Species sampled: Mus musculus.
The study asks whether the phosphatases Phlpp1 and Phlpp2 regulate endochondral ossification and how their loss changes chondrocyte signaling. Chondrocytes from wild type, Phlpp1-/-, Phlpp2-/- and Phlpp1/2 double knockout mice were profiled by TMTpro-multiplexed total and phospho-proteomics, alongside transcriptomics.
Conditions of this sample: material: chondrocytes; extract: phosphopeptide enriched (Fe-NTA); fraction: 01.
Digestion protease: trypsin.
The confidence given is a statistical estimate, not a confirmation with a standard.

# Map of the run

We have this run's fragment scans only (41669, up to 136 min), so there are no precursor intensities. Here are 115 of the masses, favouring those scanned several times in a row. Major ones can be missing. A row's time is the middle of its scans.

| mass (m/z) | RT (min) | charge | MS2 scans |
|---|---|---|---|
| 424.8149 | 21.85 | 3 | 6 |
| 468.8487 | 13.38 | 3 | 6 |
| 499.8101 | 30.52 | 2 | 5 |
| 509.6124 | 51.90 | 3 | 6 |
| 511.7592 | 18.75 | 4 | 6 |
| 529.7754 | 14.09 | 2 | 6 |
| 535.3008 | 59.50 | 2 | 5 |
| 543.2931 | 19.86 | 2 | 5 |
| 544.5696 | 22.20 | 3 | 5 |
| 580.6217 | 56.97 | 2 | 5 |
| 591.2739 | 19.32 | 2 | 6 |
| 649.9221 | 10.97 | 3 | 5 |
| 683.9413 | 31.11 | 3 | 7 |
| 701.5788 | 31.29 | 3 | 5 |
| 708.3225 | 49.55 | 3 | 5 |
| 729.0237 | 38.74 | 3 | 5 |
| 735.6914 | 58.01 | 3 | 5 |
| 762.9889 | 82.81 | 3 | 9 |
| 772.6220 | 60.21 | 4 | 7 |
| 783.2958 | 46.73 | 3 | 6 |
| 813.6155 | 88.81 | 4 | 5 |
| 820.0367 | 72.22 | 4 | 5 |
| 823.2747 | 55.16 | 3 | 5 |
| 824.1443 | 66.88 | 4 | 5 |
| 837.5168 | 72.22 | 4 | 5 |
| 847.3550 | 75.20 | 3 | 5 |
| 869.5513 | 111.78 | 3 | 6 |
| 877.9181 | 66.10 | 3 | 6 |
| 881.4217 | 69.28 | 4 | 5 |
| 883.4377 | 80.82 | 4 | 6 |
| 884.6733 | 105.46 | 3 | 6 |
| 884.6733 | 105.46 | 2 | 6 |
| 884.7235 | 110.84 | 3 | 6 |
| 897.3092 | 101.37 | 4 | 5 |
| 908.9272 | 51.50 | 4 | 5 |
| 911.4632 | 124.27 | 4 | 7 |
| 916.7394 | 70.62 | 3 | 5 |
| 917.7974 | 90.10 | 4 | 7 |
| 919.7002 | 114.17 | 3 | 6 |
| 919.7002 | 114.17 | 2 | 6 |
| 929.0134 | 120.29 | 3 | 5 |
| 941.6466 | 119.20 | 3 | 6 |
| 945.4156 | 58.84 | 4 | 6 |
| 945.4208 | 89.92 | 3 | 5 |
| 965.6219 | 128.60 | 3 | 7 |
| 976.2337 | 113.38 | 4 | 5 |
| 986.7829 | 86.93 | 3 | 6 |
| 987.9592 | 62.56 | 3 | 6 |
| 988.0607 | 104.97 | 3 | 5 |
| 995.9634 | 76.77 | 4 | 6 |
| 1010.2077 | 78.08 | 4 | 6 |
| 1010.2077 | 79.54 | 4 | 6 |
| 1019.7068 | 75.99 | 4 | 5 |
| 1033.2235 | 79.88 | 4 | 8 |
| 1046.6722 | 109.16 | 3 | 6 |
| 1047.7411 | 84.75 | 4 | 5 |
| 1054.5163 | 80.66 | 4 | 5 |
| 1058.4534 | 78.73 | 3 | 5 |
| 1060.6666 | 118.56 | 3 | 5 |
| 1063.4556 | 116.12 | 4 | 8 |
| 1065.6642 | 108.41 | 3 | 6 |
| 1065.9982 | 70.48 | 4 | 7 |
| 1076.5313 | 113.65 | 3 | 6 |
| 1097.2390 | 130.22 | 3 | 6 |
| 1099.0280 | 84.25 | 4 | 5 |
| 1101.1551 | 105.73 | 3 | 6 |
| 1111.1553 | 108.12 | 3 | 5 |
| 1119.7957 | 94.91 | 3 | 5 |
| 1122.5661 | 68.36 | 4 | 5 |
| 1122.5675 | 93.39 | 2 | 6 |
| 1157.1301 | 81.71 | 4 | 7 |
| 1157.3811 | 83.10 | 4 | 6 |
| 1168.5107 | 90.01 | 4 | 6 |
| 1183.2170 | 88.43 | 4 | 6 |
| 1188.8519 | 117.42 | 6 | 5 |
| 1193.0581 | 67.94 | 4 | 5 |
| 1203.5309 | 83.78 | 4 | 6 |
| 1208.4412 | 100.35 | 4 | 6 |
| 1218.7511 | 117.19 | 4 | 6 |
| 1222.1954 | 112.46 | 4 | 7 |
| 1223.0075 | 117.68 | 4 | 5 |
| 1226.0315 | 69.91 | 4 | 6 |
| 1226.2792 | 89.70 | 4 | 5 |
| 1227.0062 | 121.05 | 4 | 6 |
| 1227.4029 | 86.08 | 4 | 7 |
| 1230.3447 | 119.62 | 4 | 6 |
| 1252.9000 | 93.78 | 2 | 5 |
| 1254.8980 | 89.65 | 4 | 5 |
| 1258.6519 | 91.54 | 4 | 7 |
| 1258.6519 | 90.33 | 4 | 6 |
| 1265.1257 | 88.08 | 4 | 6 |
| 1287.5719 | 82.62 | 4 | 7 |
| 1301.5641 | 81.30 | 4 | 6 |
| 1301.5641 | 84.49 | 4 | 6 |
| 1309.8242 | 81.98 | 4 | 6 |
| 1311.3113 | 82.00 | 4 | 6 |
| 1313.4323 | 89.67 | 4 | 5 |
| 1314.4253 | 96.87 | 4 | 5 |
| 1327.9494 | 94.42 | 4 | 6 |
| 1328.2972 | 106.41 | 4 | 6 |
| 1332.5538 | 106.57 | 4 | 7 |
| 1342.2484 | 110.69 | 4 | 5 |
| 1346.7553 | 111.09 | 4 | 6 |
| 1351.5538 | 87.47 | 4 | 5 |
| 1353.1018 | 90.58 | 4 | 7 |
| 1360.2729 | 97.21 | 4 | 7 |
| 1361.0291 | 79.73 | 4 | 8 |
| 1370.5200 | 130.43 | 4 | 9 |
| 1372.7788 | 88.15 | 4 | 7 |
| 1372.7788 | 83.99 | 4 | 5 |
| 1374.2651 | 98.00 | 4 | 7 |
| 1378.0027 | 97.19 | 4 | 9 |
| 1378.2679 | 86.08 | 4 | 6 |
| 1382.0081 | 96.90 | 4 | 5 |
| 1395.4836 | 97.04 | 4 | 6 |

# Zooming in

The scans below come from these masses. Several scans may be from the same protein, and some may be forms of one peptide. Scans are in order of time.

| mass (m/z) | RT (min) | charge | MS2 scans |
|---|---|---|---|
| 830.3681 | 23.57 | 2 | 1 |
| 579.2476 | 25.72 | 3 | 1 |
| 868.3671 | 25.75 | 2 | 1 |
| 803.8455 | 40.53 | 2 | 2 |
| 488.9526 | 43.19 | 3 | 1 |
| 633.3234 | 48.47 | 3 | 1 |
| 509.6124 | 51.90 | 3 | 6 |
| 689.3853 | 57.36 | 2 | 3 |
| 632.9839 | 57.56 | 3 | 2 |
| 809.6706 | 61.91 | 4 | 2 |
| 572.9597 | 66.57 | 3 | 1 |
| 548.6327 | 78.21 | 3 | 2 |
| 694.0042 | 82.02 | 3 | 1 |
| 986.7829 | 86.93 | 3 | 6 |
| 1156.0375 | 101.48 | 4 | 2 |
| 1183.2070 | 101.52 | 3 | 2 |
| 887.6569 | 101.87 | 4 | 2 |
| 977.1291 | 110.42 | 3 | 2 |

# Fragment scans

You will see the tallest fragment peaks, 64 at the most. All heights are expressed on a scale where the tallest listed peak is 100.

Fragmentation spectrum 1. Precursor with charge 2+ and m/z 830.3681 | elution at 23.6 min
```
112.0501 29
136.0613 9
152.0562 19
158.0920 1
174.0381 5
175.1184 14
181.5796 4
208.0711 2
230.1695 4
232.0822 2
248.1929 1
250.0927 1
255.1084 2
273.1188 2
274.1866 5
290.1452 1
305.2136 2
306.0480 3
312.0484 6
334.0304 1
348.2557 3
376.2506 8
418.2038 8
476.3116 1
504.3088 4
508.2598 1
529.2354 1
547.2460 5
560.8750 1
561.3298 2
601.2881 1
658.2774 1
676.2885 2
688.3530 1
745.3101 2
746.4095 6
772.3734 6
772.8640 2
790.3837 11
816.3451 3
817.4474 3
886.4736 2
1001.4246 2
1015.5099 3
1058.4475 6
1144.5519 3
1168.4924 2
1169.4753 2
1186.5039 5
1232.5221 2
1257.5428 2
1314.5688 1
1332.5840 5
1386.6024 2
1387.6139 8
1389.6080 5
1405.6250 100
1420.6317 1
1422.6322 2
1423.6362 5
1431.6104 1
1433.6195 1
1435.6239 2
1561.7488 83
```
Assignment: (+304.21)-AQGGQAS(+79.97)EEGADR
How sure: secure, 99%
Fragment ions: 175.1184 y1, 418.2038 y4, 376.2506 b1, 1058.4475 y11-H3PO4, 746.4095 b5, 1186.5039 y12-H3PO4, 547.2460 y5, 504.3088 b2, 817.4474 b6, 348.2557 a1, 816.3451 y8-H3PO4, 1015.5099 b8-H3PO4, 1144.5519 b9-H3PO4, 676.2885 y6, 561.3298 b3, 305.2136 whole tag, 1001.4246 y10-H3PO4, 745.3101 y7-H3PO4, 886.4736 b7-H3PO4, 273.1188 y2-NH3, 158.0920 y1-NH3, 476.3116 a2, 658.2774 y6-H2O, 529.2354 y5-H2O, 290.1452 y2

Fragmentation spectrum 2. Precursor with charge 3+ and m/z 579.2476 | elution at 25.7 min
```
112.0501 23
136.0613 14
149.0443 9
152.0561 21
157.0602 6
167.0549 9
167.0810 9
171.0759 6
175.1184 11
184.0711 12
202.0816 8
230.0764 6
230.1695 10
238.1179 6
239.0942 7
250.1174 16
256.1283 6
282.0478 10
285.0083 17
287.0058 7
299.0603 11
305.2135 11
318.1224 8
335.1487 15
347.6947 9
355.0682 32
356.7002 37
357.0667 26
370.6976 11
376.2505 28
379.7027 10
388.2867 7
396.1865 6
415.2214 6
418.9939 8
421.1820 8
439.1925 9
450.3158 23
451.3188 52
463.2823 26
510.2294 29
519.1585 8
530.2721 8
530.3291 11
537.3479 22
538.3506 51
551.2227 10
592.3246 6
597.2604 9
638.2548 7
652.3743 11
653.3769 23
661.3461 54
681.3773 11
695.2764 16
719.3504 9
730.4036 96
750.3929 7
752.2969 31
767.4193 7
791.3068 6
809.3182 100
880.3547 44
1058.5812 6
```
Assignment: (+304.21)-ASES(+79.97)PAGGGSSEC(+57.02)R
How sure: secure, 99%
Fragment ions: 809.3182 y8, 661.3461 b4-H3PO4, 880.3547 y9, 752.2969 y7, 376.2505 b1, 463.2823 b2, 695.2764 y6, 335.1487 y2, 184.0711 internal-GGS-H2O, 305.2135 whole tag, 175.1184 y1, 551.2227 y4, 202.0816 internal-GGS, 318.1224 y2-NH3, 638.2548 y5, 592.3246 b3, 791.3068 y8-H2O

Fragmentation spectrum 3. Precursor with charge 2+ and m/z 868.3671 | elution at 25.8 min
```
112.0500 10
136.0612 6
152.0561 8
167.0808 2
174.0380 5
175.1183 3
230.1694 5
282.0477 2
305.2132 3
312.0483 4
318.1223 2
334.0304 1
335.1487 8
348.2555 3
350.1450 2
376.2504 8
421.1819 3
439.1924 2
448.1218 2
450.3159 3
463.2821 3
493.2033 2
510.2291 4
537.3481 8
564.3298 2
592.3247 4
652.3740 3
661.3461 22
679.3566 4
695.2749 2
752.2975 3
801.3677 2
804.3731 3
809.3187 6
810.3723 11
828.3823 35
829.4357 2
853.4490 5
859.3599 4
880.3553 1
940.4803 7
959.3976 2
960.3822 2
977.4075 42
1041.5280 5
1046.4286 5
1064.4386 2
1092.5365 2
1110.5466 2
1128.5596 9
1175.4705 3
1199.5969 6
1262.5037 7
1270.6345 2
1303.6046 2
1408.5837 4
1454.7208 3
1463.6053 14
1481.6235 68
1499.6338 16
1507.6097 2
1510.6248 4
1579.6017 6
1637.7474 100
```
Same neutral mass as scan 2, in a different charge state and at about the same time. Recurring here: that scan's b2, b3, y1, y2, y6, y7, y8 and y9.
Assignment: (+304.21)-ASES(+79.97)PAGGGSSEC(+57.02)R
How sure: secure, 99%
Fragment ions: 977.4075 y10, 661.3461 b4-H3PO4, 376.2504 b1, 335.1487 y2, 1262.5037 y13-H3PO4, 809.3187 y8, 1046.4286 y11-H3PO4, 592.3247 b3, 859.3599 parent-H2O 2+, 752.2975 y7, 463.2821 b2, 1175.4705 y12-H3PO4, 175.1183 y1, 305.2132 whole tag, 348.2555 a1, 959.3976 y10-H2O, 318.1223 y2-NH3, 829.4357 b6-H3PO4, 695.2749 y6, 960.3822 y10-NH3, 564.3298 a3, 1303.6046 b12-H3PO4, 880.3553 y9

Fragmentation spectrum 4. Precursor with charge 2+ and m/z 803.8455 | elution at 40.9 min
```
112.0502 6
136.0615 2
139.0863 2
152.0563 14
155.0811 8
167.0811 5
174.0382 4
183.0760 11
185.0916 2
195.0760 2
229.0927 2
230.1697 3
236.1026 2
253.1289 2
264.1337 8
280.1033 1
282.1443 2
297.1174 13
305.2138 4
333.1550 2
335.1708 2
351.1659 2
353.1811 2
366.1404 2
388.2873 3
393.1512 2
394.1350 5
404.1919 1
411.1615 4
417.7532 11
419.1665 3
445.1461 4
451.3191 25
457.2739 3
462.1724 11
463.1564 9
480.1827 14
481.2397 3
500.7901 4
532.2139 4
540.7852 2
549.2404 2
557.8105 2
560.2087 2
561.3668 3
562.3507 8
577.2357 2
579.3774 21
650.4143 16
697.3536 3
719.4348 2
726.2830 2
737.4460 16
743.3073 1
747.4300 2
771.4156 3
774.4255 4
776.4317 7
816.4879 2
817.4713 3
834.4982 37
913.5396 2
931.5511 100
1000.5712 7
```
Assignment: (+42.01)-S(+79.97)ANNS(+79.97)PPSAQK(+304.21)
How sure: secure, 99%
Fragment ions: 931.5511 y6, 834.4982 y5, 451.3191 y1, 579.3774 y2, 737.4460 y4, 650.4143 y3, 297.1174 b3-H3PO4, 417.7532 y5 2+, 183.0760 b2-H3PO4, 562.3507 y2-NH3, 264.1337 internal-PPS-H2O, 1000.5712 y7-H3PO4, 167.0811 internal-PS-H2O, 500.7901 y7-H3PO4 2+, 411.1615 b4-H3PO4, 305.2138 whole tag, 481.2397 internal-PPSAQ, 457.2739 y6-H2O 2+, 817.4713 y5-NH3, 561.3668 y2-H2O, 557.8105 y8-H3PO4 2+, 816.4879 y5-H2O, 282.1443 internal-PPS, 719.4348 y4-H2O, 353.1811 internal-PPSA, 913.5396 y6-H2O, 185.0916 internal-PS, 229.0927 internal-NN

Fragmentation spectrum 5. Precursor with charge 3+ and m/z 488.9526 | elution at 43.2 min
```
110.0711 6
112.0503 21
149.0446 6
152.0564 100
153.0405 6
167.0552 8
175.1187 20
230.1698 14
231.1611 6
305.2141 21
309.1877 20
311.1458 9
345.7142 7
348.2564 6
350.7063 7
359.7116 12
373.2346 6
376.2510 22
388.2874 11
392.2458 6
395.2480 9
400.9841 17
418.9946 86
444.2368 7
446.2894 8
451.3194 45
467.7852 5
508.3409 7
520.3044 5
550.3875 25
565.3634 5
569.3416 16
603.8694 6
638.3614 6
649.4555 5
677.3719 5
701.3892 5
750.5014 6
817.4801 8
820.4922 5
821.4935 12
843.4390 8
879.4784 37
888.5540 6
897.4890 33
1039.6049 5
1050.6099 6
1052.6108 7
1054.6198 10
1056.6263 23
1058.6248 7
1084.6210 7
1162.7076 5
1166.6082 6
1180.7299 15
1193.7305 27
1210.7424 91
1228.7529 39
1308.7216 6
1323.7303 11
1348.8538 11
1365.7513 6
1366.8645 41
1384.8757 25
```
Assignment: (+304.21)-RSS(+79.97)TVVK(+304.21)
How sure: uncertain, 60%
Other possibilities: (+304.21)-RS(+79.97)STVVK(+304.21) (outside chance, 30%)
Same sequence; the site is what is uncertain.
Fragment ions for the leading candidate: 451.3194 y1, 550.3875 y2, 305.2141 whole tag, 309.1877 b3-H3PO4 2+, 359.7116 b4-H3PO4 2+, 817.4801 b5-H3PO4, 231.1611 b1 2+, 750.5014 y4, 649.4555 y3

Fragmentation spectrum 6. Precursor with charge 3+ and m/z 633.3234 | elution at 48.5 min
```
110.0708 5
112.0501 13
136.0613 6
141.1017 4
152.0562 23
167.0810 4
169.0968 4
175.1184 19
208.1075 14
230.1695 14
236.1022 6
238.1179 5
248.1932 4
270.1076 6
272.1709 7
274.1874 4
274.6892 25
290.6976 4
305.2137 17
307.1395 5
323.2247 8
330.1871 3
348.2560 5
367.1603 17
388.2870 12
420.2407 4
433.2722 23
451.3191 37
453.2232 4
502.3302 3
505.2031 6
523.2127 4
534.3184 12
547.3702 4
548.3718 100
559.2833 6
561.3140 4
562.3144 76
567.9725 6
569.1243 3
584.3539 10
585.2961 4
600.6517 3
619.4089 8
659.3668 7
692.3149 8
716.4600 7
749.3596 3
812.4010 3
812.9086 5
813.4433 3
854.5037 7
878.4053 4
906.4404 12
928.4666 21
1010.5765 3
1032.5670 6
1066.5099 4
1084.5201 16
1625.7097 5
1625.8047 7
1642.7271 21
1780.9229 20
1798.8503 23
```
Assignment: (+304.21)-QEPPGDSS(+79.97)PAPK(+304.21)
How sure: favoured, 75%
Other possibilities: (+304.21)-QEPPGDS(+79.97)SPAPK(+304.21) (outside chance, 25%)
Same sequence; the site is what is uncertain.
Fragment ions for the leading candidate: 548.3718 y2, 562.3144 b2, 451.3191 y1, 274.6892 y2 2+, 433.2722 b1, 928.4666 b6, 367.1603 internal-PPGD, 305.2137 whole tag, 1084.5201 b8-H3PO4, 534.3184 a2, 619.4089 y3, 659.3668 b3, 716.4600 y4, 270.1076 internal-PGD, 141.1017 internal-PA-CO, 169.0968 internal-PA, 813.4433 b5

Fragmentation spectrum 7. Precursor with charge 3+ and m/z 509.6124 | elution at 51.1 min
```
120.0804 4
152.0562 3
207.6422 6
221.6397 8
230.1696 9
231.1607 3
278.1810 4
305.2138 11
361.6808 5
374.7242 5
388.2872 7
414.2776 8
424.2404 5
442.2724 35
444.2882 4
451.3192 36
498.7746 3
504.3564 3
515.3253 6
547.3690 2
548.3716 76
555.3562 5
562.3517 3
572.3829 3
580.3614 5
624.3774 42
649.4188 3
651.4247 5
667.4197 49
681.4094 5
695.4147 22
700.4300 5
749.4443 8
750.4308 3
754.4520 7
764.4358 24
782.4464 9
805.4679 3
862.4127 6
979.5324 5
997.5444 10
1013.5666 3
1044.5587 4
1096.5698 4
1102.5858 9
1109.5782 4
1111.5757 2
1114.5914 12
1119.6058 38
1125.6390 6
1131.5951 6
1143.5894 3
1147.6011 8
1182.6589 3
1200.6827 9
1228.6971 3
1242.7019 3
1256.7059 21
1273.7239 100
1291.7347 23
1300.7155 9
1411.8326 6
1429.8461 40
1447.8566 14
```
Assignment: (+304.21)-HIS(+79.97)APGEK(+304.21)
How sure: secure, 99%
Fragment ions: 624.3774 b3-H3PO4, 451.3192 y1, 442.2724 b1, 695.4147 b4-H3PO4, 305.2138 whole tag, 221.6397 b1 2+, 414.2776 a1, 555.3562 b2, 361.6808 b3 2+, 580.3614 y2, 278.1810 b2 2+, 562.3517 y2-H2O, 805.4679 y5

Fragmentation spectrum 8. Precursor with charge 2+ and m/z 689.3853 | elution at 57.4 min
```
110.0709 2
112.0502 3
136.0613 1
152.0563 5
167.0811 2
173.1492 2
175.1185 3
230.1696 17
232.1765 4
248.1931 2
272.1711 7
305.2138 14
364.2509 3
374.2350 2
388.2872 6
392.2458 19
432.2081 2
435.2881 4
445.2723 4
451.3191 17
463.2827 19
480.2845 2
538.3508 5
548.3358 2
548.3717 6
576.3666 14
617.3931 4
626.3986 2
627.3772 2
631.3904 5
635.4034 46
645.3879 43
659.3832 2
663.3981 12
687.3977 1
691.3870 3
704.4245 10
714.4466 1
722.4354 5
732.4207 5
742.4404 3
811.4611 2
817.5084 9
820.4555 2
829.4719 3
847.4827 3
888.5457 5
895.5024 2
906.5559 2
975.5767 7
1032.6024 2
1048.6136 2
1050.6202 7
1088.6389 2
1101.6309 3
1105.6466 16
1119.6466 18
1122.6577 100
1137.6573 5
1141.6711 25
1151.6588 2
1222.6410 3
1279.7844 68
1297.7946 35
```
Assignment: (+304.21)-SALS(+79.97)PSK(+304.21)
How sure: secure, 99%
Fragment ions: 635.4034 y3, 645.3879 b4-H3PO4, 463.2827 b2, 392.2458 b1, 451.3191 y1, 305.2138 whole tag, 576.3666 b3, 704.4245 y4-H3PO4, 817.5084 y5-H3PO4, 548.3717 a3, 888.5457 y6-H3PO4, 538.3508 y2, 435.2881 a2, 445.2723 b2-H2O, 617.3931 y3-H2O, 742.4404 b5-H3PO4, 364.2509 a1, 829.4719 b6-H3PO4

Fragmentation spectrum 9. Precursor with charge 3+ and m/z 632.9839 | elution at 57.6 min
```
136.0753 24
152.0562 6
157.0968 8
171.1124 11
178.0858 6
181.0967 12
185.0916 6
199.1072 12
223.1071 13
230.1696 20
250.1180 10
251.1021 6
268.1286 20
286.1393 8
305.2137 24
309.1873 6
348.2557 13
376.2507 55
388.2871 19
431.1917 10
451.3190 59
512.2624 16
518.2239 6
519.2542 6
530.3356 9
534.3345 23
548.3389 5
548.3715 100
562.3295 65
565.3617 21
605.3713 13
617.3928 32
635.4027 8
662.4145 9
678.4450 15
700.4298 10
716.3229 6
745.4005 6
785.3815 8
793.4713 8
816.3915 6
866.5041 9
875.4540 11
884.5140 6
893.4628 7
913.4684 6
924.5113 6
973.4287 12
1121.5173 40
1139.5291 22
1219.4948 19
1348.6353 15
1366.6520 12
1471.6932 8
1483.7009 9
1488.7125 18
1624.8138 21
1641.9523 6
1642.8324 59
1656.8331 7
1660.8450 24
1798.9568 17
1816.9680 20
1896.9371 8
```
Assignment: (+304.21)-RS(+79.97)SEEMDLNK(+304.21)
How sure: favoured, 70%
Other possibilities: (+304.21)-RSS(+79.97)EEMDLNK(+304.21) (outside chance, 30%)
Same sequence; the site is what is uncertain.
Fragment ions for the leading candidate: 451.3190 y1, 1121.5173 b7-H3PO4, 305.2137 whole tag, 565.3617 y2, 1219.4948 b7, 1348.6353 b9-H3PO4, 678.4450 y3, 973.4287 b5, 875.4540 b5-H3PO4, 530.3356 b2-H3PO4, 1896.9371 parent, 793.4713 y4, 924.5113 y5, 309.1873 b3-H3PO4 2+, 548.3389 y2-NH3

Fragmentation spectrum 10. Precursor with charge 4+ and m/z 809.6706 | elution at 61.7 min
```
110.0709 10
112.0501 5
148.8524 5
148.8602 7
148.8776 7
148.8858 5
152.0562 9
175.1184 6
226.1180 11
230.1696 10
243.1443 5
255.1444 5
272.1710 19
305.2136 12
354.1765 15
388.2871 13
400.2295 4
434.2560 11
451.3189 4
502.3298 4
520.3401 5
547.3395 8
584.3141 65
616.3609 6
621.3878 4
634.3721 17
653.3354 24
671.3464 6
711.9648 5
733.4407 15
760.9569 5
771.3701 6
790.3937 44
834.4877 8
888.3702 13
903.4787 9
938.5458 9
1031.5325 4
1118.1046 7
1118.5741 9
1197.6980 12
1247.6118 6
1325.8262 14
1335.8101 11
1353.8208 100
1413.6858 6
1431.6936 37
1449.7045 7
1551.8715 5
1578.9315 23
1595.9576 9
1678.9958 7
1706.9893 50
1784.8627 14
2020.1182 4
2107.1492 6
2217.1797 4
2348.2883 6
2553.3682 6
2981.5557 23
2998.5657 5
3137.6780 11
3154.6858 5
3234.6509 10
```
Assignment: (+304.21)-ELSVTSK(+304.21)PQQPSESQLHS(+79.97)PSQPR
How sure: secure, 99%
Fragment ions: 1353.8208 b7, 584.3141 y5, 1706.9893 b10, 790.3937 y7-H3PO4, 1431.6936 y13-H3PO4, 653.3354 y6-H3PO4, 1578.9315 b9, 272.1710 y2, 634.3721 b3, 354.1765 internal-PQQ, 733.4407 b4, 1784.8627 y16-H3PO4, 1325.8262 a7, 888.3702 y7, 305.2136 whole tag, 1335.8101 b7-H2O, 434.2560 b1, 226.1180 internal-PQ, 110.0709 imm. H, 1118.5741 y10-H3PO4, 903.4787 y8-H3PO4, 834.4877 b5, 547.3395 b2, 1118.1046 b15 2+, 1678.9958 a10, 616.3609 b3-H2O, 1247.6118 y11-H3PO4, 2348.2883 b16, 2107.1492 b14, 175.1184 y1, 255.1444 y2-NH3, 520.3401 internal-SK(+304.21), 621.3878 internal-TSK(+304.21), 1031.5325 y9-H3PO4, 2217.1797 b15-H2O, 400.2295 y3, 2020.1182 b13, 502.3298 internal-SK(+304.21)-H2O

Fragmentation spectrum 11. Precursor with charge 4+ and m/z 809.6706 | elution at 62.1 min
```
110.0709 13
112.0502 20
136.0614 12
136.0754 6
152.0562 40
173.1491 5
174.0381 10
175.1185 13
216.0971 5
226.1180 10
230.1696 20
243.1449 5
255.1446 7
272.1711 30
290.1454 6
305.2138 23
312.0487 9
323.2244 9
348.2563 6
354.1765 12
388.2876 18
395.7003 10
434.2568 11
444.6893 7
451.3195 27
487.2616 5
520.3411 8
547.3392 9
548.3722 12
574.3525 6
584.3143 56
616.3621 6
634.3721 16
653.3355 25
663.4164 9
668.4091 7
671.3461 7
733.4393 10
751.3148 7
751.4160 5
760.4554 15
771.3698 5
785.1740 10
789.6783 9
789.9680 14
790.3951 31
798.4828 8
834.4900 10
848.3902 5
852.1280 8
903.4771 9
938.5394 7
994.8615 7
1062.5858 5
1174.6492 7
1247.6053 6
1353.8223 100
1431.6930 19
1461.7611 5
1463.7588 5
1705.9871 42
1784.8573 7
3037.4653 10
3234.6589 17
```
The same precursor as scan 10 and at about the same time. Recurring here: scan 10's b2, b3, b4, b5, b7, y1, y2 and y5.
Assignment: (+304.21)-ELSVTSK(+304.21)PQQPSESQLHS(+79.97)PSQPR
How sure: secure, 99%
Fragment ions: 1353.8223 b7, 584.3143 y5, 790.3951 y7-H3PO4, 272.1711 y2, 653.3355 y6-H3PO4, 305.2138 whole tag, 1431.6930 y13-H3PO4, 634.3721 b3, 789.9680 b9 2+, 175.1185 y1, 110.0709 imm. H, 354.1765 internal-PQQ, 434.2568 b1, 733.4393 b4, 785.1740 parent-H3PO4 4+, 834.4900 b5, 395.7003 y7-H3PO4 2+, 226.1180 internal-PQ, 547.3392 b2, 903.4771 y8-H3PO4, 520.3411 internal-SK(+304.21), 1784.8573 y16-H3PO4, 255.1446 y2-NH3, 444.6893 y7 2+, 1174.6492 b16 2+, 751.3148 y6, 668.4091 b7-H2O 2+, 616.3621 b3-H2O, 1247.6053 y11-H3PO4, 216.0971 internal-SQ, 487.2616 y4

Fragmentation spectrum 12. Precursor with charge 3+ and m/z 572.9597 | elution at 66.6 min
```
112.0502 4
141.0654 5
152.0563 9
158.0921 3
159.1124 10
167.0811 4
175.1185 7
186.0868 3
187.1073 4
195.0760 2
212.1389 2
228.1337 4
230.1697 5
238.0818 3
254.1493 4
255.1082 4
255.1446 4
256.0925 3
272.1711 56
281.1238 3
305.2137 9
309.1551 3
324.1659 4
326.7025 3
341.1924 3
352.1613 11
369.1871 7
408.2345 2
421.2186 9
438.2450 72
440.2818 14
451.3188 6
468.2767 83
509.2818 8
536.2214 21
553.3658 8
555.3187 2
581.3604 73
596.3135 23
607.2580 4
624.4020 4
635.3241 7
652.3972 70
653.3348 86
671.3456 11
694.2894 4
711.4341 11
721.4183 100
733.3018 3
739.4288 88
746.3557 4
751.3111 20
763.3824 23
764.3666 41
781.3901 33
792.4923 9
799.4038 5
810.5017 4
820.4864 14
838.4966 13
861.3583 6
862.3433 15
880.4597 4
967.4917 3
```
Assignment: (+304.21)-YIASVQGSAPS(+79.97)PR
How sure: secure, 99%
Fragment ions: 721.4183 b4-H2O, 739.4288 b4, 653.3348 y7-H3PO4, 468.2767 b1, 581.3604 b2, 438.2450 y4-H3PO4, 652.3972 b3, 272.1711 y2, 781.3901 y8-H3PO4, 596.3135 y6-H3PO4, 536.2214 y4, 751.3111 y7, 862.3433 y8-NH3, 820.4864 b5-H2O, 440.2818 a1, 838.4966 b5, 711.4341 a4, 159.1124 internal-SV-CO, 305.2137 whole tag, 509.2818 y5-H3PO4, 553.3658 a2, 175.1185 y1, 861.3583 y8-H2O, 255.1446 y2-NH3, 810.5017 a5, 694.2894 y6, 624.4020 a3, 607.2580 y5, 228.1337 internal-VQ, 880.4597 y9-H3PO4, 187.1073 internal-SV, 341.1924 y3-H3PO4, 733.3018 y7-H2O, 158.0921 y1-NH3, 186.0868 internal-QG, 967.4917 y10-H3PO4

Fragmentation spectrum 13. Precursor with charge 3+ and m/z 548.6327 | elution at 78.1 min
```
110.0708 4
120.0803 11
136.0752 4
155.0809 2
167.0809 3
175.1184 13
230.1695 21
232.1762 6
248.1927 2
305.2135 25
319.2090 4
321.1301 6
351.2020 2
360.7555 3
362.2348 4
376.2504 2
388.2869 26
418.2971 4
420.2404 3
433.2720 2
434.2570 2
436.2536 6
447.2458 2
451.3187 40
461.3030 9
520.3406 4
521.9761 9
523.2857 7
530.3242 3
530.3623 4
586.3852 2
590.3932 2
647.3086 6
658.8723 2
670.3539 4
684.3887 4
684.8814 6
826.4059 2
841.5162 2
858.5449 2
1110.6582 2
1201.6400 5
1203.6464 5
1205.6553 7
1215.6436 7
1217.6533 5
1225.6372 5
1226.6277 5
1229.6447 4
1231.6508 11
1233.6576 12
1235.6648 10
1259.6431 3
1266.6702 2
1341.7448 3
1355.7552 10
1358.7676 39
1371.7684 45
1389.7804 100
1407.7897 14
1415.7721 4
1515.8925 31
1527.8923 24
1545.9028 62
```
Assignment: (+304.21)-MSFS(+79.97)SLK(+304.21)R
How sure: uncertain, 45%
Other possibilities: (+304.21)-MSFSS(+79.97)LK(+304.21)R (uncertain, 45%)
Same sequence; the site is what is uncertain.
Fragment ions for the leading candidate: 305.2135 whole tag, 175.1184 y1, 120.0803 imm. F, 523.2857 b2, 436.2536 b1, 670.3539 b3, 360.7555 y3 2+, 826.4059 b5-H3PO4, 1110.6582 y7-H3PO4, 590.3932 y2-NH3

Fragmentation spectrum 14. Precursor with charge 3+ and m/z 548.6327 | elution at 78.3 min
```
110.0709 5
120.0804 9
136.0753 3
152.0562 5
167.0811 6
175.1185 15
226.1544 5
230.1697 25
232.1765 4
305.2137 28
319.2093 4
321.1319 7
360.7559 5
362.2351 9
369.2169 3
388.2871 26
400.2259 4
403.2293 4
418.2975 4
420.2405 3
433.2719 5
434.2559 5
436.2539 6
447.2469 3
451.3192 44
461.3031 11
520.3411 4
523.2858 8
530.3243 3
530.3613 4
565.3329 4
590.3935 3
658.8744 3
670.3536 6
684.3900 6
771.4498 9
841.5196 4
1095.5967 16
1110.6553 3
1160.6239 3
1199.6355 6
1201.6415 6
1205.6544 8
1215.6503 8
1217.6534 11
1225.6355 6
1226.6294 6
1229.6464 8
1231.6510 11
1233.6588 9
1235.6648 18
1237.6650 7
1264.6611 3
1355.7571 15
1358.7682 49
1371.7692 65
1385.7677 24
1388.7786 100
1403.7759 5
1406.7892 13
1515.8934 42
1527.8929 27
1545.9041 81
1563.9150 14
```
Assignment: (+304.21)-MSFSS(+79.97)LK(+304.21)R
How sure: uncertain, 50%
Other possibilities: (+304.21)-MSFS(+79.97)SLK(+304.21)R (uncertain, 40%)
Same sequence; the site is what is uncertain.
Fragment ions for the leading candidate: 305.2137 whole tag, 175.1185 y1, 120.0804 imm. F, 523.2858 b2, 670.3536 b3, 436.2539 b1, 360.7559 y3 2+, 590.3935 y2-NH3, 1110.6553 y7-H3PO4

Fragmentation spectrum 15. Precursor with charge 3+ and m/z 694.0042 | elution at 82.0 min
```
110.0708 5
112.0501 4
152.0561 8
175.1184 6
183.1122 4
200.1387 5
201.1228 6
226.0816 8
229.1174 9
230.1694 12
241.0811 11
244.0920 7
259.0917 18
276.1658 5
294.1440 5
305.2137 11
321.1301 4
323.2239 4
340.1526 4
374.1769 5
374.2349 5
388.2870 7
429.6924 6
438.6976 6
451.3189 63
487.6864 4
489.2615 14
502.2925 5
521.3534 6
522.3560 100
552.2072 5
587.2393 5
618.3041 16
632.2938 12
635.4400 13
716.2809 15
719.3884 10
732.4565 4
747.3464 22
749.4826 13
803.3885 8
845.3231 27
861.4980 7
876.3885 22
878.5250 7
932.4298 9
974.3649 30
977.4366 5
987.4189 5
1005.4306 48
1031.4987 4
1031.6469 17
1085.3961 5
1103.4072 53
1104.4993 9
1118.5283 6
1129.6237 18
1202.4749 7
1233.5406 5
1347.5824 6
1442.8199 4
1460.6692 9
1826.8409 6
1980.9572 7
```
Assignment: (+304.21)-S(+79.97)DEEEEVENLAK(+304.21)
How sure: secure, 99%
Fragment ions: 522.3560 y2, 451.3189 y1, 1103.4072 b6, 1005.4306 b6-H3PO4, 974.3649 b5, 845.3231 b4, 876.3885 b5-H3PO4, 747.3464 b4-H3PO4, 259.0917 internal-EE, 618.3041 b3-H3PO4, 716.2809 b3, 489.2615 b2-H3PO4, 749.4826 y4, 635.4400 y3, 241.0811 internal-EE-H2O, 305.2137 whole tag, 1104.4993 b7-H3PO4, 229.1174 internal-EV, 1460.6692 b10-H3PO4, 226.0816 internal-EN-H2O, 1202.4749 b7, 244.0920 internal-EN, 878.5250 y5, 861.4980 y5-NH3, 201.1228 internal-EV-CO, 1347.5824 b9-H3PO4, 1233.5406 b8-H3PO4, 1085.3961 b6-H2O, 587.2393 b2, 732.4565 y4-NH3

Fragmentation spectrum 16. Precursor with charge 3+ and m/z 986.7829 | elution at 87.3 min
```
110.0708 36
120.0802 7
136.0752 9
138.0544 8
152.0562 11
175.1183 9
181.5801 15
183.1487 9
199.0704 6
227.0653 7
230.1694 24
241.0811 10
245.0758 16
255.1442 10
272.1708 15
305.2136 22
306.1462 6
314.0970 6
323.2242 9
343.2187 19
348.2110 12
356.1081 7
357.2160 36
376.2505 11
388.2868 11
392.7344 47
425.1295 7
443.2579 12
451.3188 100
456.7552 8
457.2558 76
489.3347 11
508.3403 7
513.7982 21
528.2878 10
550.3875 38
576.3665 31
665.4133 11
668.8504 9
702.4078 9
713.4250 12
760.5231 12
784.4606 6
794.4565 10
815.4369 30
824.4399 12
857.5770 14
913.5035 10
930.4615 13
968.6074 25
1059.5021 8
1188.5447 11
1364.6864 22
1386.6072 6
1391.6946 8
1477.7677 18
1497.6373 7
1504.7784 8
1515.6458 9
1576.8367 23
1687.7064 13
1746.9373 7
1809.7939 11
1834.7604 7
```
Assignment: (+304.21)-ALSHAELFGDES(+79.97)EEEDSSLGAGAPR
How sure: secure, 99%
Fragment ions: 457.2558 b6 2+, 392.7344 b5 2+, 110.0708 imm. H, 357.2160 b4 2+, 576.3665 b3, 815.4369 y9, 305.2136 whole tag, 513.7982 b7 2+, 245.0758 internal-DE, 272.1708 y2, 930.4615 y10, 1687.7064 y17-H3PO4, 713.4250 b4, 348.2110 b4-H2O 2+, 1188.5447 y12, 489.3347 b2, 376.2505 b1, 913.5035 b6, 255.1442 y2-NH3, 528.2878 y6, 175.1183 y1, 1515.6458 y15-H3PO4, 1059.5021 y11, 120.0802 imm. F, 1834.7604 y18-H3PO4, 227.0653 internal-DE-H2O, 1386.6072 y14-H3PO4, 784.4606 b5

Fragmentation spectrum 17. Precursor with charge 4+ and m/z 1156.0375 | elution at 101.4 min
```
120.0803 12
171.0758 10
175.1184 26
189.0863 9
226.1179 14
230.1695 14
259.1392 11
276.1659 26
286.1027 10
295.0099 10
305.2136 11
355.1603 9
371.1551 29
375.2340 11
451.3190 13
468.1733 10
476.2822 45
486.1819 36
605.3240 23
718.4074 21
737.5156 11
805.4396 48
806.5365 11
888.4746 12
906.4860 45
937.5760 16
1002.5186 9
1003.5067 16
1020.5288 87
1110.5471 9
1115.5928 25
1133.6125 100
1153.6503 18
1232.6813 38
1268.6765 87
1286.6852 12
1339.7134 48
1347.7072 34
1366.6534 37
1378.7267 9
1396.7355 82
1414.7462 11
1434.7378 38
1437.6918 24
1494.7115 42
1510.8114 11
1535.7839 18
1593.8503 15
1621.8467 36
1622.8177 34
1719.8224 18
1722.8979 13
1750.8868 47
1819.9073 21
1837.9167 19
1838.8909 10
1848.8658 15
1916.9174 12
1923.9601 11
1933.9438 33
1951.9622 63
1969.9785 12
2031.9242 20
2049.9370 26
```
Assignment: (+304.21)-K(+304.21)S(+79.97)MSEDAGPQESNPSADDFTSESTSDVLNTSLETVTR
How sure: uncertain, 55%
Other possibilities: (+304.21)-K(+304.21)SMS(+79.97)EDAGPQESNPSADDFTSESTSDVLNTSLETVTR (uncertain, 40%)
Same sequence; the site is what is uncertain.
Fragment ions for the leading candidate: 1133.6125 y10, 1020.5288 y9, 1268.6765 b6-H3PO4, 1396.7355 b8-H3PO4, 1951.9622 b13-H3PO4, 1339.7134 b7-H3PO4, 805.4396 y7, 1750.8868 b11-H3PO4, 906.4860 y8, 476.2822 y4, 1494.7115 b8, 1434.7378 y13, 1232.6813 y11, 1366.6534 b6, 486.1819 internal-PSADD, 1621.8467 b10-H3PO4, 1622.8177 y15, 1347.7072 y12, 371.1551 internal-PSAD, 2049.9370 b13, 276.1659 y2, 175.1184 y1, 1115.5928 y10-H2O, 1437.6918 b7, 605.3240 y5, 718.4074 y6, 2031.9242 b13-H2O, 1837.9167 b12-H3PO4, 1719.8224 b10, 1153.6503 b5-H3PO4, 1535.7839 y14, 937.5760 b3-H3PO4, 1003.5067 y9-NH3, 1848.8658 b11, 226.1179 internal-PQ, 120.0803 imm. F, 888.4746 y8-H2O, 259.1392 y2-NH3, 806.5365 b2-H3PO4, 737.5156 b1, 305.2136 whole tag, 375.2340 y3, 171.0758 internal-TS-H2O, 1838.8909 y17, 355.1603 internal-PQE, 1002.5186 y9-H2O, 189.0863 internal-TS

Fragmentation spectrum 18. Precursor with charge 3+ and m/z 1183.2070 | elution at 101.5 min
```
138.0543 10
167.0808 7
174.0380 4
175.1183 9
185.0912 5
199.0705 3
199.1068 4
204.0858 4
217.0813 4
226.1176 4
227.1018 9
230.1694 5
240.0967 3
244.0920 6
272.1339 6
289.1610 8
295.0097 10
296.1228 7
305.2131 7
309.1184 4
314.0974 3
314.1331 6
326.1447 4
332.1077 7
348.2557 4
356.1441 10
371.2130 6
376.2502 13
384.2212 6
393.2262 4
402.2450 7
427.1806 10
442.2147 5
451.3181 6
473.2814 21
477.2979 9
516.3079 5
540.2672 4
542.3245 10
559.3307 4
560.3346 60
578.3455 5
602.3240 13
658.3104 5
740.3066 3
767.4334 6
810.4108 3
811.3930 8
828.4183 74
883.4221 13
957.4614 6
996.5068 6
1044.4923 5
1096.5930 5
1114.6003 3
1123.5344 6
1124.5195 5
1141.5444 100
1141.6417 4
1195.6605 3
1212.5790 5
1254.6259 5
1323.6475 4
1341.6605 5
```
Assignment: (+304.21)-ATT(+79.97)PQLTDVS(+79.97)EDLDQQSLPSEPEEALNR
How sure: favoured, 70%
Other possibilities: (+304.21)-ATT(+79.97)PQLTDVSEDLDQQS(+79.97)LPSEPEEALNR (outside chance, 30%)
Same sequence; the site is what is uncertain.
Fragment ions for the leading candidate: 1141.5444 y10, 828.4183 y7, 560.3346 b3-H3PO4, 473.2814 y4, 883.4221 b5, 376.2502 b1, 602.3240 y5, 356.1441 internal-EPE, 427.1806 internal-PEEA, 175.1183 y1, 477.2979 b2, 227.1018 internal-EP, 289.1610 y2, 811.3930 y7-NH3, 402.2450 y3, 296.1228 internal-PSE-H2O, 305.2131 whole tag, 167.0808 internal-PS-H2O, 957.4614 y8, 272.1339 y2-NH3, 244.0920 internal-DQ, 996.5068 b6, 1123.5344 y10-H2O, 314.1331 internal-PSE, 1341.6605 y12, 1254.6259 y11, 1212.5790 b8, 1044.4923 y9, 1124.5195 y10-NH3, 658.3104 b3, 185.0912 internal-PS, 1323.6475 y12-H2O, 217.0813 internal-TD, 540.2672 internal-PEEAL, 348.2557 a1, 199.1068 internal-EP-CO, 226.1176 internal-PQ, 199.0705 internal-TD-H2O, 1114.6003 b8-H3PO4, 810.4108 y7-H2O

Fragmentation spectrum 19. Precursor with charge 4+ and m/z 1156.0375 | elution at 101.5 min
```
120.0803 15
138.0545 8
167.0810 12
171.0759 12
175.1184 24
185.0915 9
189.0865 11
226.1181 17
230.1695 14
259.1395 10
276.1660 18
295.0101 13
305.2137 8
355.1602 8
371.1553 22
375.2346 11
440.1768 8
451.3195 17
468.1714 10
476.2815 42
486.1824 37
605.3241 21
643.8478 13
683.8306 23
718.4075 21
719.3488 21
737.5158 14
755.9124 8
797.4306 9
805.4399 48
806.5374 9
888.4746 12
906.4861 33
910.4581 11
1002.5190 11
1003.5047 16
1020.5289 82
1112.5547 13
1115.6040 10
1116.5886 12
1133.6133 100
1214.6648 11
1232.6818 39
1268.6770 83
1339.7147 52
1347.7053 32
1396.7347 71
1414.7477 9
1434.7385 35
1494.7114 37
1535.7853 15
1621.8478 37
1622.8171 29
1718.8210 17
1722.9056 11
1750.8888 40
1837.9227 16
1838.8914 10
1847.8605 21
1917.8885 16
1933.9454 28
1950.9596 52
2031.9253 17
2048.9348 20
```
Assignment: (+304.21)-K(+304.21)SMS(+79.97)EDAGPQESNPSADDFTSESTSDVLNTSLETVTR
How sure: uncertain, 55%
Other possibilities: (+304.21)-K(+304.21)S(+79.97)MSEDAGPQESNPSADDFTSESTSDVLNTSLETVTR (uncertain, 45%)
Same sequence; the site is what is uncertain.
Fragment ions for the leading candidate: 1133.6133 y10, 1268.6770 b6-H3PO4, 1020.5289 y9, 1396.7347 b8-H3PO4, 1339.7147 b7-H3PO4, 805.4399 y7, 476.2815 y4, 1750.8888 b11-H3PO4, 1232.6818 y11, 1494.7114 b8, 486.1824 internal-PSADD, 1621.8478 b10-H3PO4, 1434.7385 y13, 906.4861 y8, 1347.7053 y12, 1622.8171 y15, 175.1184 y1, 683.8306 b6 2+, 371.1553 internal-PSAD, 719.3488 b7 2+, 718.4075 y6, 605.3241 y5, 276.1660 y2, 226.1181 internal-PQ, 2031.9253 b13-H2O, 1917.8885 b12-H2O, 1003.5047 y9-NH3, 1837.9227 b12-H3PO4, 1535.7853 y14, 120.0803 imm. F, 737.5158 b1, 888.4746 y8-H2O, 167.0810 internal-PS-H2O, 1116.5886 y10-NH3, 171.0759 internal-TS-H2O, 1002.5190 y9-H2O, 189.0865 internal-TS, 1214.6648 y11-H2O, 375.2346 y3, 1838.8914 y17, 259.1395 y2-NH3, 1115.6040 y10-H2O, 806.5374 b2-H2O, 185.0915 internal-PS, 305.2137 whole tag, 355.1602 internal-PQE

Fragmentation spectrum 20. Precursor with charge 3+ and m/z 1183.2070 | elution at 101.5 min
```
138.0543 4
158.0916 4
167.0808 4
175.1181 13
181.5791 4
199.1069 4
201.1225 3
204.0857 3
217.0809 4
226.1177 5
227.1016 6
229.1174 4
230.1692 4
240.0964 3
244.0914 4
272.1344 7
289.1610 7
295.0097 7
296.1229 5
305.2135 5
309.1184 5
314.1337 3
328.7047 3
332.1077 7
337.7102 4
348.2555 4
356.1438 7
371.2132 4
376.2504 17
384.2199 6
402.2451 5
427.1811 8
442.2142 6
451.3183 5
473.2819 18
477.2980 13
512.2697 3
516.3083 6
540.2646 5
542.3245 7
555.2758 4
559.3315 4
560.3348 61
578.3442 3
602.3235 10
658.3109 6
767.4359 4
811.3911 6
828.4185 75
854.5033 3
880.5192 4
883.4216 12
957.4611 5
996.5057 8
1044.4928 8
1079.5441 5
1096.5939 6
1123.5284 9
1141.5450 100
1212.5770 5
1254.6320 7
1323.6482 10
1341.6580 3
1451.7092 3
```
Assignment: (+304.21)-ATT(+79.97)PQLTDVSEDLDQQS(+79.97)LPSEPEEALNR
How sure: uncertain, 60%
Other possibilities: (+304.21)-ATT(+79.97)PQLTDVS(+79.97)EDLDQQSLPSEPEEALNR (outside chance, 35%); (+304.21)-ATT(+79.97)PQLT(+79.97)DVSEDLDQQSLPSEPEEALNR (outside chance, 5%)
Same sequence; the site is what is uncertain.
Fragment ions for the leading candidate: 1141.5450 y10, 828.4185 y7, 560.3348 b3-H3PO4, 473.2819 y4, 376.2504 b1, 175.1181 y1, 477.2980 b2, 883.4216 b5, 602.3235 y5, 1323.6482 y12-H3PO4, 1123.5284 y10-H2O, 427.1811 internal-PEEA, 1044.4928 y9, 996.5057 b6, 1254.6320 y11, 356.1438 internal-EPE, 332.1077 internal-SED, 289.1610 y2, 272.1344 y2-NH3, 658.3109 b3, 811.3911 y7-NH3, 227.1016 internal-EP, 296.1229 internal-PSE-H2O, 226.1177 internal-PQ, 305.2135 whole tag, 957.4611 y8, 1079.5441 b7-H2O, 1212.5770 b8, 402.2451 y3, 540.2646 internal-PEEAL, 217.0809 internal-TD, 244.0914 internal-DQ, 229.1174 internal-DL, 199.1069 internal-EP-CO, 555.2758 internal-PQLTD, 158.0916 y1-NH3, 348.2555 a1, 314.1337 internal-PSE, 1451.7092 y13-H3PO4, 201.1225 internal-DL-CO

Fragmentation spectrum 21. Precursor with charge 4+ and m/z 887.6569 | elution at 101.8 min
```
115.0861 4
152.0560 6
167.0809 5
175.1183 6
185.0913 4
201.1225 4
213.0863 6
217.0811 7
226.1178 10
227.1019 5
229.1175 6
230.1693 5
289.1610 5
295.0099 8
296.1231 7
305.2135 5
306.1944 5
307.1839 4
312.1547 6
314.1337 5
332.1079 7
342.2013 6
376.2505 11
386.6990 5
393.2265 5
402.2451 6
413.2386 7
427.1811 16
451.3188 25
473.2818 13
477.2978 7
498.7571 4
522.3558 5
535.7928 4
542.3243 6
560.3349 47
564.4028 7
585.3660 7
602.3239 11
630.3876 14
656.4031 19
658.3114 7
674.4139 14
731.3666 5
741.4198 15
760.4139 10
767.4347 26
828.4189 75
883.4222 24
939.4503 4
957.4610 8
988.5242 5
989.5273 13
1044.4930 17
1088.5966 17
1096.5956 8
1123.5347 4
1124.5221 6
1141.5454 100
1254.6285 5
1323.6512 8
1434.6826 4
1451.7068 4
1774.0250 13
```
Assignment: (+304.21)-ATT(+79.97)PQLTDVSEDLDQQS(+79.97)LPSEPEEALNR
How sure: favoured, 80%
Other possibilities: (+304.21)-ATT(+79.97)PQLTDVS(+79.97)EDLDQQSLPSEPEEALNR (outside chance, 10%); (+304.21)-ATT(+79.97)PQLT(+79.97)DVSEDLDQQSLPSEPEEALNR (outside chance, 5%)
Same sequence; the site is what is uncertain.
Fragment ions for the leading candidate: 1141.5454 y10, 828.4189 y7, 560.3349 b3-H3PO4, 883.4222 b5, 1044.4930 y9, 427.1811 internal-PEEA, 473.2818 y4, 376.2505 b1, 602.3239 y5, 226.1178 internal-PQ, 1323.6512 y12-H3PO4, 957.4610 y8, 332.1079 internal-SED, 477.2978 b2, 217.0811 internal-TD, 658.3114 b3, 296.1231 internal-PSE-H2O, 1124.5221 y10-NH3, 402.2451 y3, 175.1183 y1, 229.1175 internal-DL, 314.1337 internal-PSE, 731.3666 y6, 167.0809 internal-PS-H2O, 227.1019 internal-EP, 1254.6285 y11, 289.1610 y2, 305.2135 whole tag, 201.1225 internal-DL-CO, 939.4503 y8-H2O, 185.0913 internal-PS, 1451.7068 y13-H3PO4, 1123.5347 y10-H2O

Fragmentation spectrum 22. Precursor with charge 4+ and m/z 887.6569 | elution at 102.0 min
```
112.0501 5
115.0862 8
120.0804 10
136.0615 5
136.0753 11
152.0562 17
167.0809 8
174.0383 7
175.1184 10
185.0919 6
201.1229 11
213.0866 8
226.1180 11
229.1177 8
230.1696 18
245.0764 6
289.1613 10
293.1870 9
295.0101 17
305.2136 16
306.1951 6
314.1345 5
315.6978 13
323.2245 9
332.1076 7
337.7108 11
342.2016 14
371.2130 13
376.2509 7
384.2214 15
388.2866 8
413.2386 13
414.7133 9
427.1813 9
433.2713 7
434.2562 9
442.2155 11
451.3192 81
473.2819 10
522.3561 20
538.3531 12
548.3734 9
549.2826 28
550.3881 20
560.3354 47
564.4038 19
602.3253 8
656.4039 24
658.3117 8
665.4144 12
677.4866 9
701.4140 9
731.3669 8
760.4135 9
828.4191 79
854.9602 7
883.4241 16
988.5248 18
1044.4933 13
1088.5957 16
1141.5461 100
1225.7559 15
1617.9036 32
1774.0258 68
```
Assignment: (+304.21)-ATT(+79.97)PQLTDVS(+79.97)EDLDQQSLPSEPEEALNR
How sure: outside chance, 35%
Other possibilities: (+304.21)-ATT(+79.97)PQLTDVSEDLDQQS(+79.97)LPSEPEEALNR (outside chance, 25%); (+304.21)-AT(+79.97)TPQLTDVS(+79.97)EDLDQQSLPSEPEEALNR (outside chance, 10%); (+304.21)-AT(+79.97)TPQLTDVSEDLDQQS(+79.97)LPSEPEEALNR (outside chance, 10%)
Same sequence; the site is what is uncertain.
Fragment ions for the leading candidate: 1141.5461 y10, 828.4191 y7, 560.3354 b3-H3PO4, 883.4241 b5, 305.2136 whole tag, 1044.4933 y9, 175.1184 y1, 473.2819 y4, 289.1613 y2, 427.1813 internal-PEEA, 414.7133 y7 2+, 602.3253 y5, 731.3669 y6, 658.3117 b3, 376.2509 b1, 314.1345 internal-PSE

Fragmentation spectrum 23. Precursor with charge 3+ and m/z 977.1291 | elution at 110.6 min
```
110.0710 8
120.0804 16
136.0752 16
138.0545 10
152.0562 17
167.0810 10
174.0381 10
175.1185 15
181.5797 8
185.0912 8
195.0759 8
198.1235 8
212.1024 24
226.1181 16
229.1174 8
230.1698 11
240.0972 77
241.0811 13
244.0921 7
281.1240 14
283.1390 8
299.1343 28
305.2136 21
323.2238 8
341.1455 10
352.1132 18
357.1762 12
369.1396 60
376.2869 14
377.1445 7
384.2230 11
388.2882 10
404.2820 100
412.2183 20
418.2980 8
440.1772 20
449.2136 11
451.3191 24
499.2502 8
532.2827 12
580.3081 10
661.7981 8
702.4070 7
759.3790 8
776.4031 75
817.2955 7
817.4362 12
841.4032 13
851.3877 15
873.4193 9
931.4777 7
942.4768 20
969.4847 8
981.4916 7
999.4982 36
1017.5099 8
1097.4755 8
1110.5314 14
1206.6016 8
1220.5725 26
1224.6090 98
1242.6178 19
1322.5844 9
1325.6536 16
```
Assignment: no confident match

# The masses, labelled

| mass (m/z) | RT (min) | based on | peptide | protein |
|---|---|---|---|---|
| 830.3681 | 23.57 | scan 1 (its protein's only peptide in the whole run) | (+304.21)-AQGGQAS(+79.97)EEGADR | Lyar (rests on one peptide) |
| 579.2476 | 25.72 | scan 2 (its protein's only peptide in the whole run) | (+304.21)-ASES(+79.97)PAGGGSSEC(+57.02)R | Nup50 (rests on one peptide) |
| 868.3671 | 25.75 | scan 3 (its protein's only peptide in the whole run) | (+304.21)-ASES(+79.97)PAGGGSSEC(+57.02)R | Nup50 (rests on one peptide) |
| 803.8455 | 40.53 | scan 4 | (+42.01)-S(+79.97)ANNS(+79.97)PPSAQK(+304.21) | Prkd3 |
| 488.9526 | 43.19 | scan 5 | (+304.21)-RSS(+79.97)TVVK(+304.21) (site uncertain) | Prkd3 |
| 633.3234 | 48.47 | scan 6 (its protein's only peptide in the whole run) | (+304.21)-QEPPGDSS(+79.97)PAPK(+304.21) (site uncertain) | Bhlhe41 (rests on one peptide) |
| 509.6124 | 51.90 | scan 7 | (+304.21)-HIS(+79.97)APGEK(+304.21) | Rexo1 |
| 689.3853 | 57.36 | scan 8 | (+304.21)-SALS(+79.97)PSK(+304.21) | Ranbp2 |
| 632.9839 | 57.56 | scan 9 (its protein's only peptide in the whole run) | (+304.21)-RS(+79.97)SEEMDLNK(+304.21) (site uncertain) | Krcc1 (rests on one peptide) |
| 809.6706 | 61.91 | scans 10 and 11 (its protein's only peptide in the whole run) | (+304.21)-ELSVTSK(+304.21)PQQPSESQLHS(+79.97)PSQPR | Ttf2 (rests on one peptide) |
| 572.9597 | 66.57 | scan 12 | (+304.21)-YIASVQGSAPS(+79.97)PR | Ranbp2 |
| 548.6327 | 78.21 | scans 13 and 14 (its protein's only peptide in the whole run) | (+304.21)-MSFSS(+79.97)LK(+304.21)R (site uncertain) | Nf2 (rests on one peptide) |
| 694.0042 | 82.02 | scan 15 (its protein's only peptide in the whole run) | (+304.21)-S(+79.97)DEEEEVENLAK(+304.21) | Ubxn7 (rests on one peptide) |
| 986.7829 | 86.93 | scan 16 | (+304.21)-ALSHAELFGDES(+79.97)EEEDSSLGAGAPR | Rexo1 |
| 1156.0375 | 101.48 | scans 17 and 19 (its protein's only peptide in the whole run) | (+304.21)-K(+304.21)S(+79.97)MSEDAGPQESNPSADDFTSESTSDVLNTSLETVTR (site uncertain) | Avl9 (rests on one peptide) |
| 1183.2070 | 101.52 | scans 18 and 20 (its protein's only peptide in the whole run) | (+304.21)-ATT(+79.97)PQLTDVS(+79.97)EDLDQQSLPSEPEEALNR (site uncertain) | Retreg2 (rests on one peptide) |
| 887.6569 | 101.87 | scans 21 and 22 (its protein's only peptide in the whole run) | (+304.21)-ATT(+79.97)PQLTDVSEDLDQQS(+79.97)LPSEPEEALNR (site uncertain) | Retreg2 (rests on one peptide) |
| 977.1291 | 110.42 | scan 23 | unlabelled | - |

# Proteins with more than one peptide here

- Scans 4 and 5: 2 peptides of Serine/threonine-protein kinase D3 (Prkd3, Q8K1Y2). These scans cover residues 2-12 and 413-419 of its 889 residues.
- Scans 7 and 16: 2 peptides of RNA exonuclease 1 homolog (Rexo1, Q7TT28). These scans cover residues 503-527 and 715-722 of its 1213 residues.
- Scans 8 and 12: 2 peptides of E3 SUMO-protein ligase RanBP2 (Ranbp2, Q9ERU9). These scans cover residues 11-23 and 2110-2116 of its 3053 residues.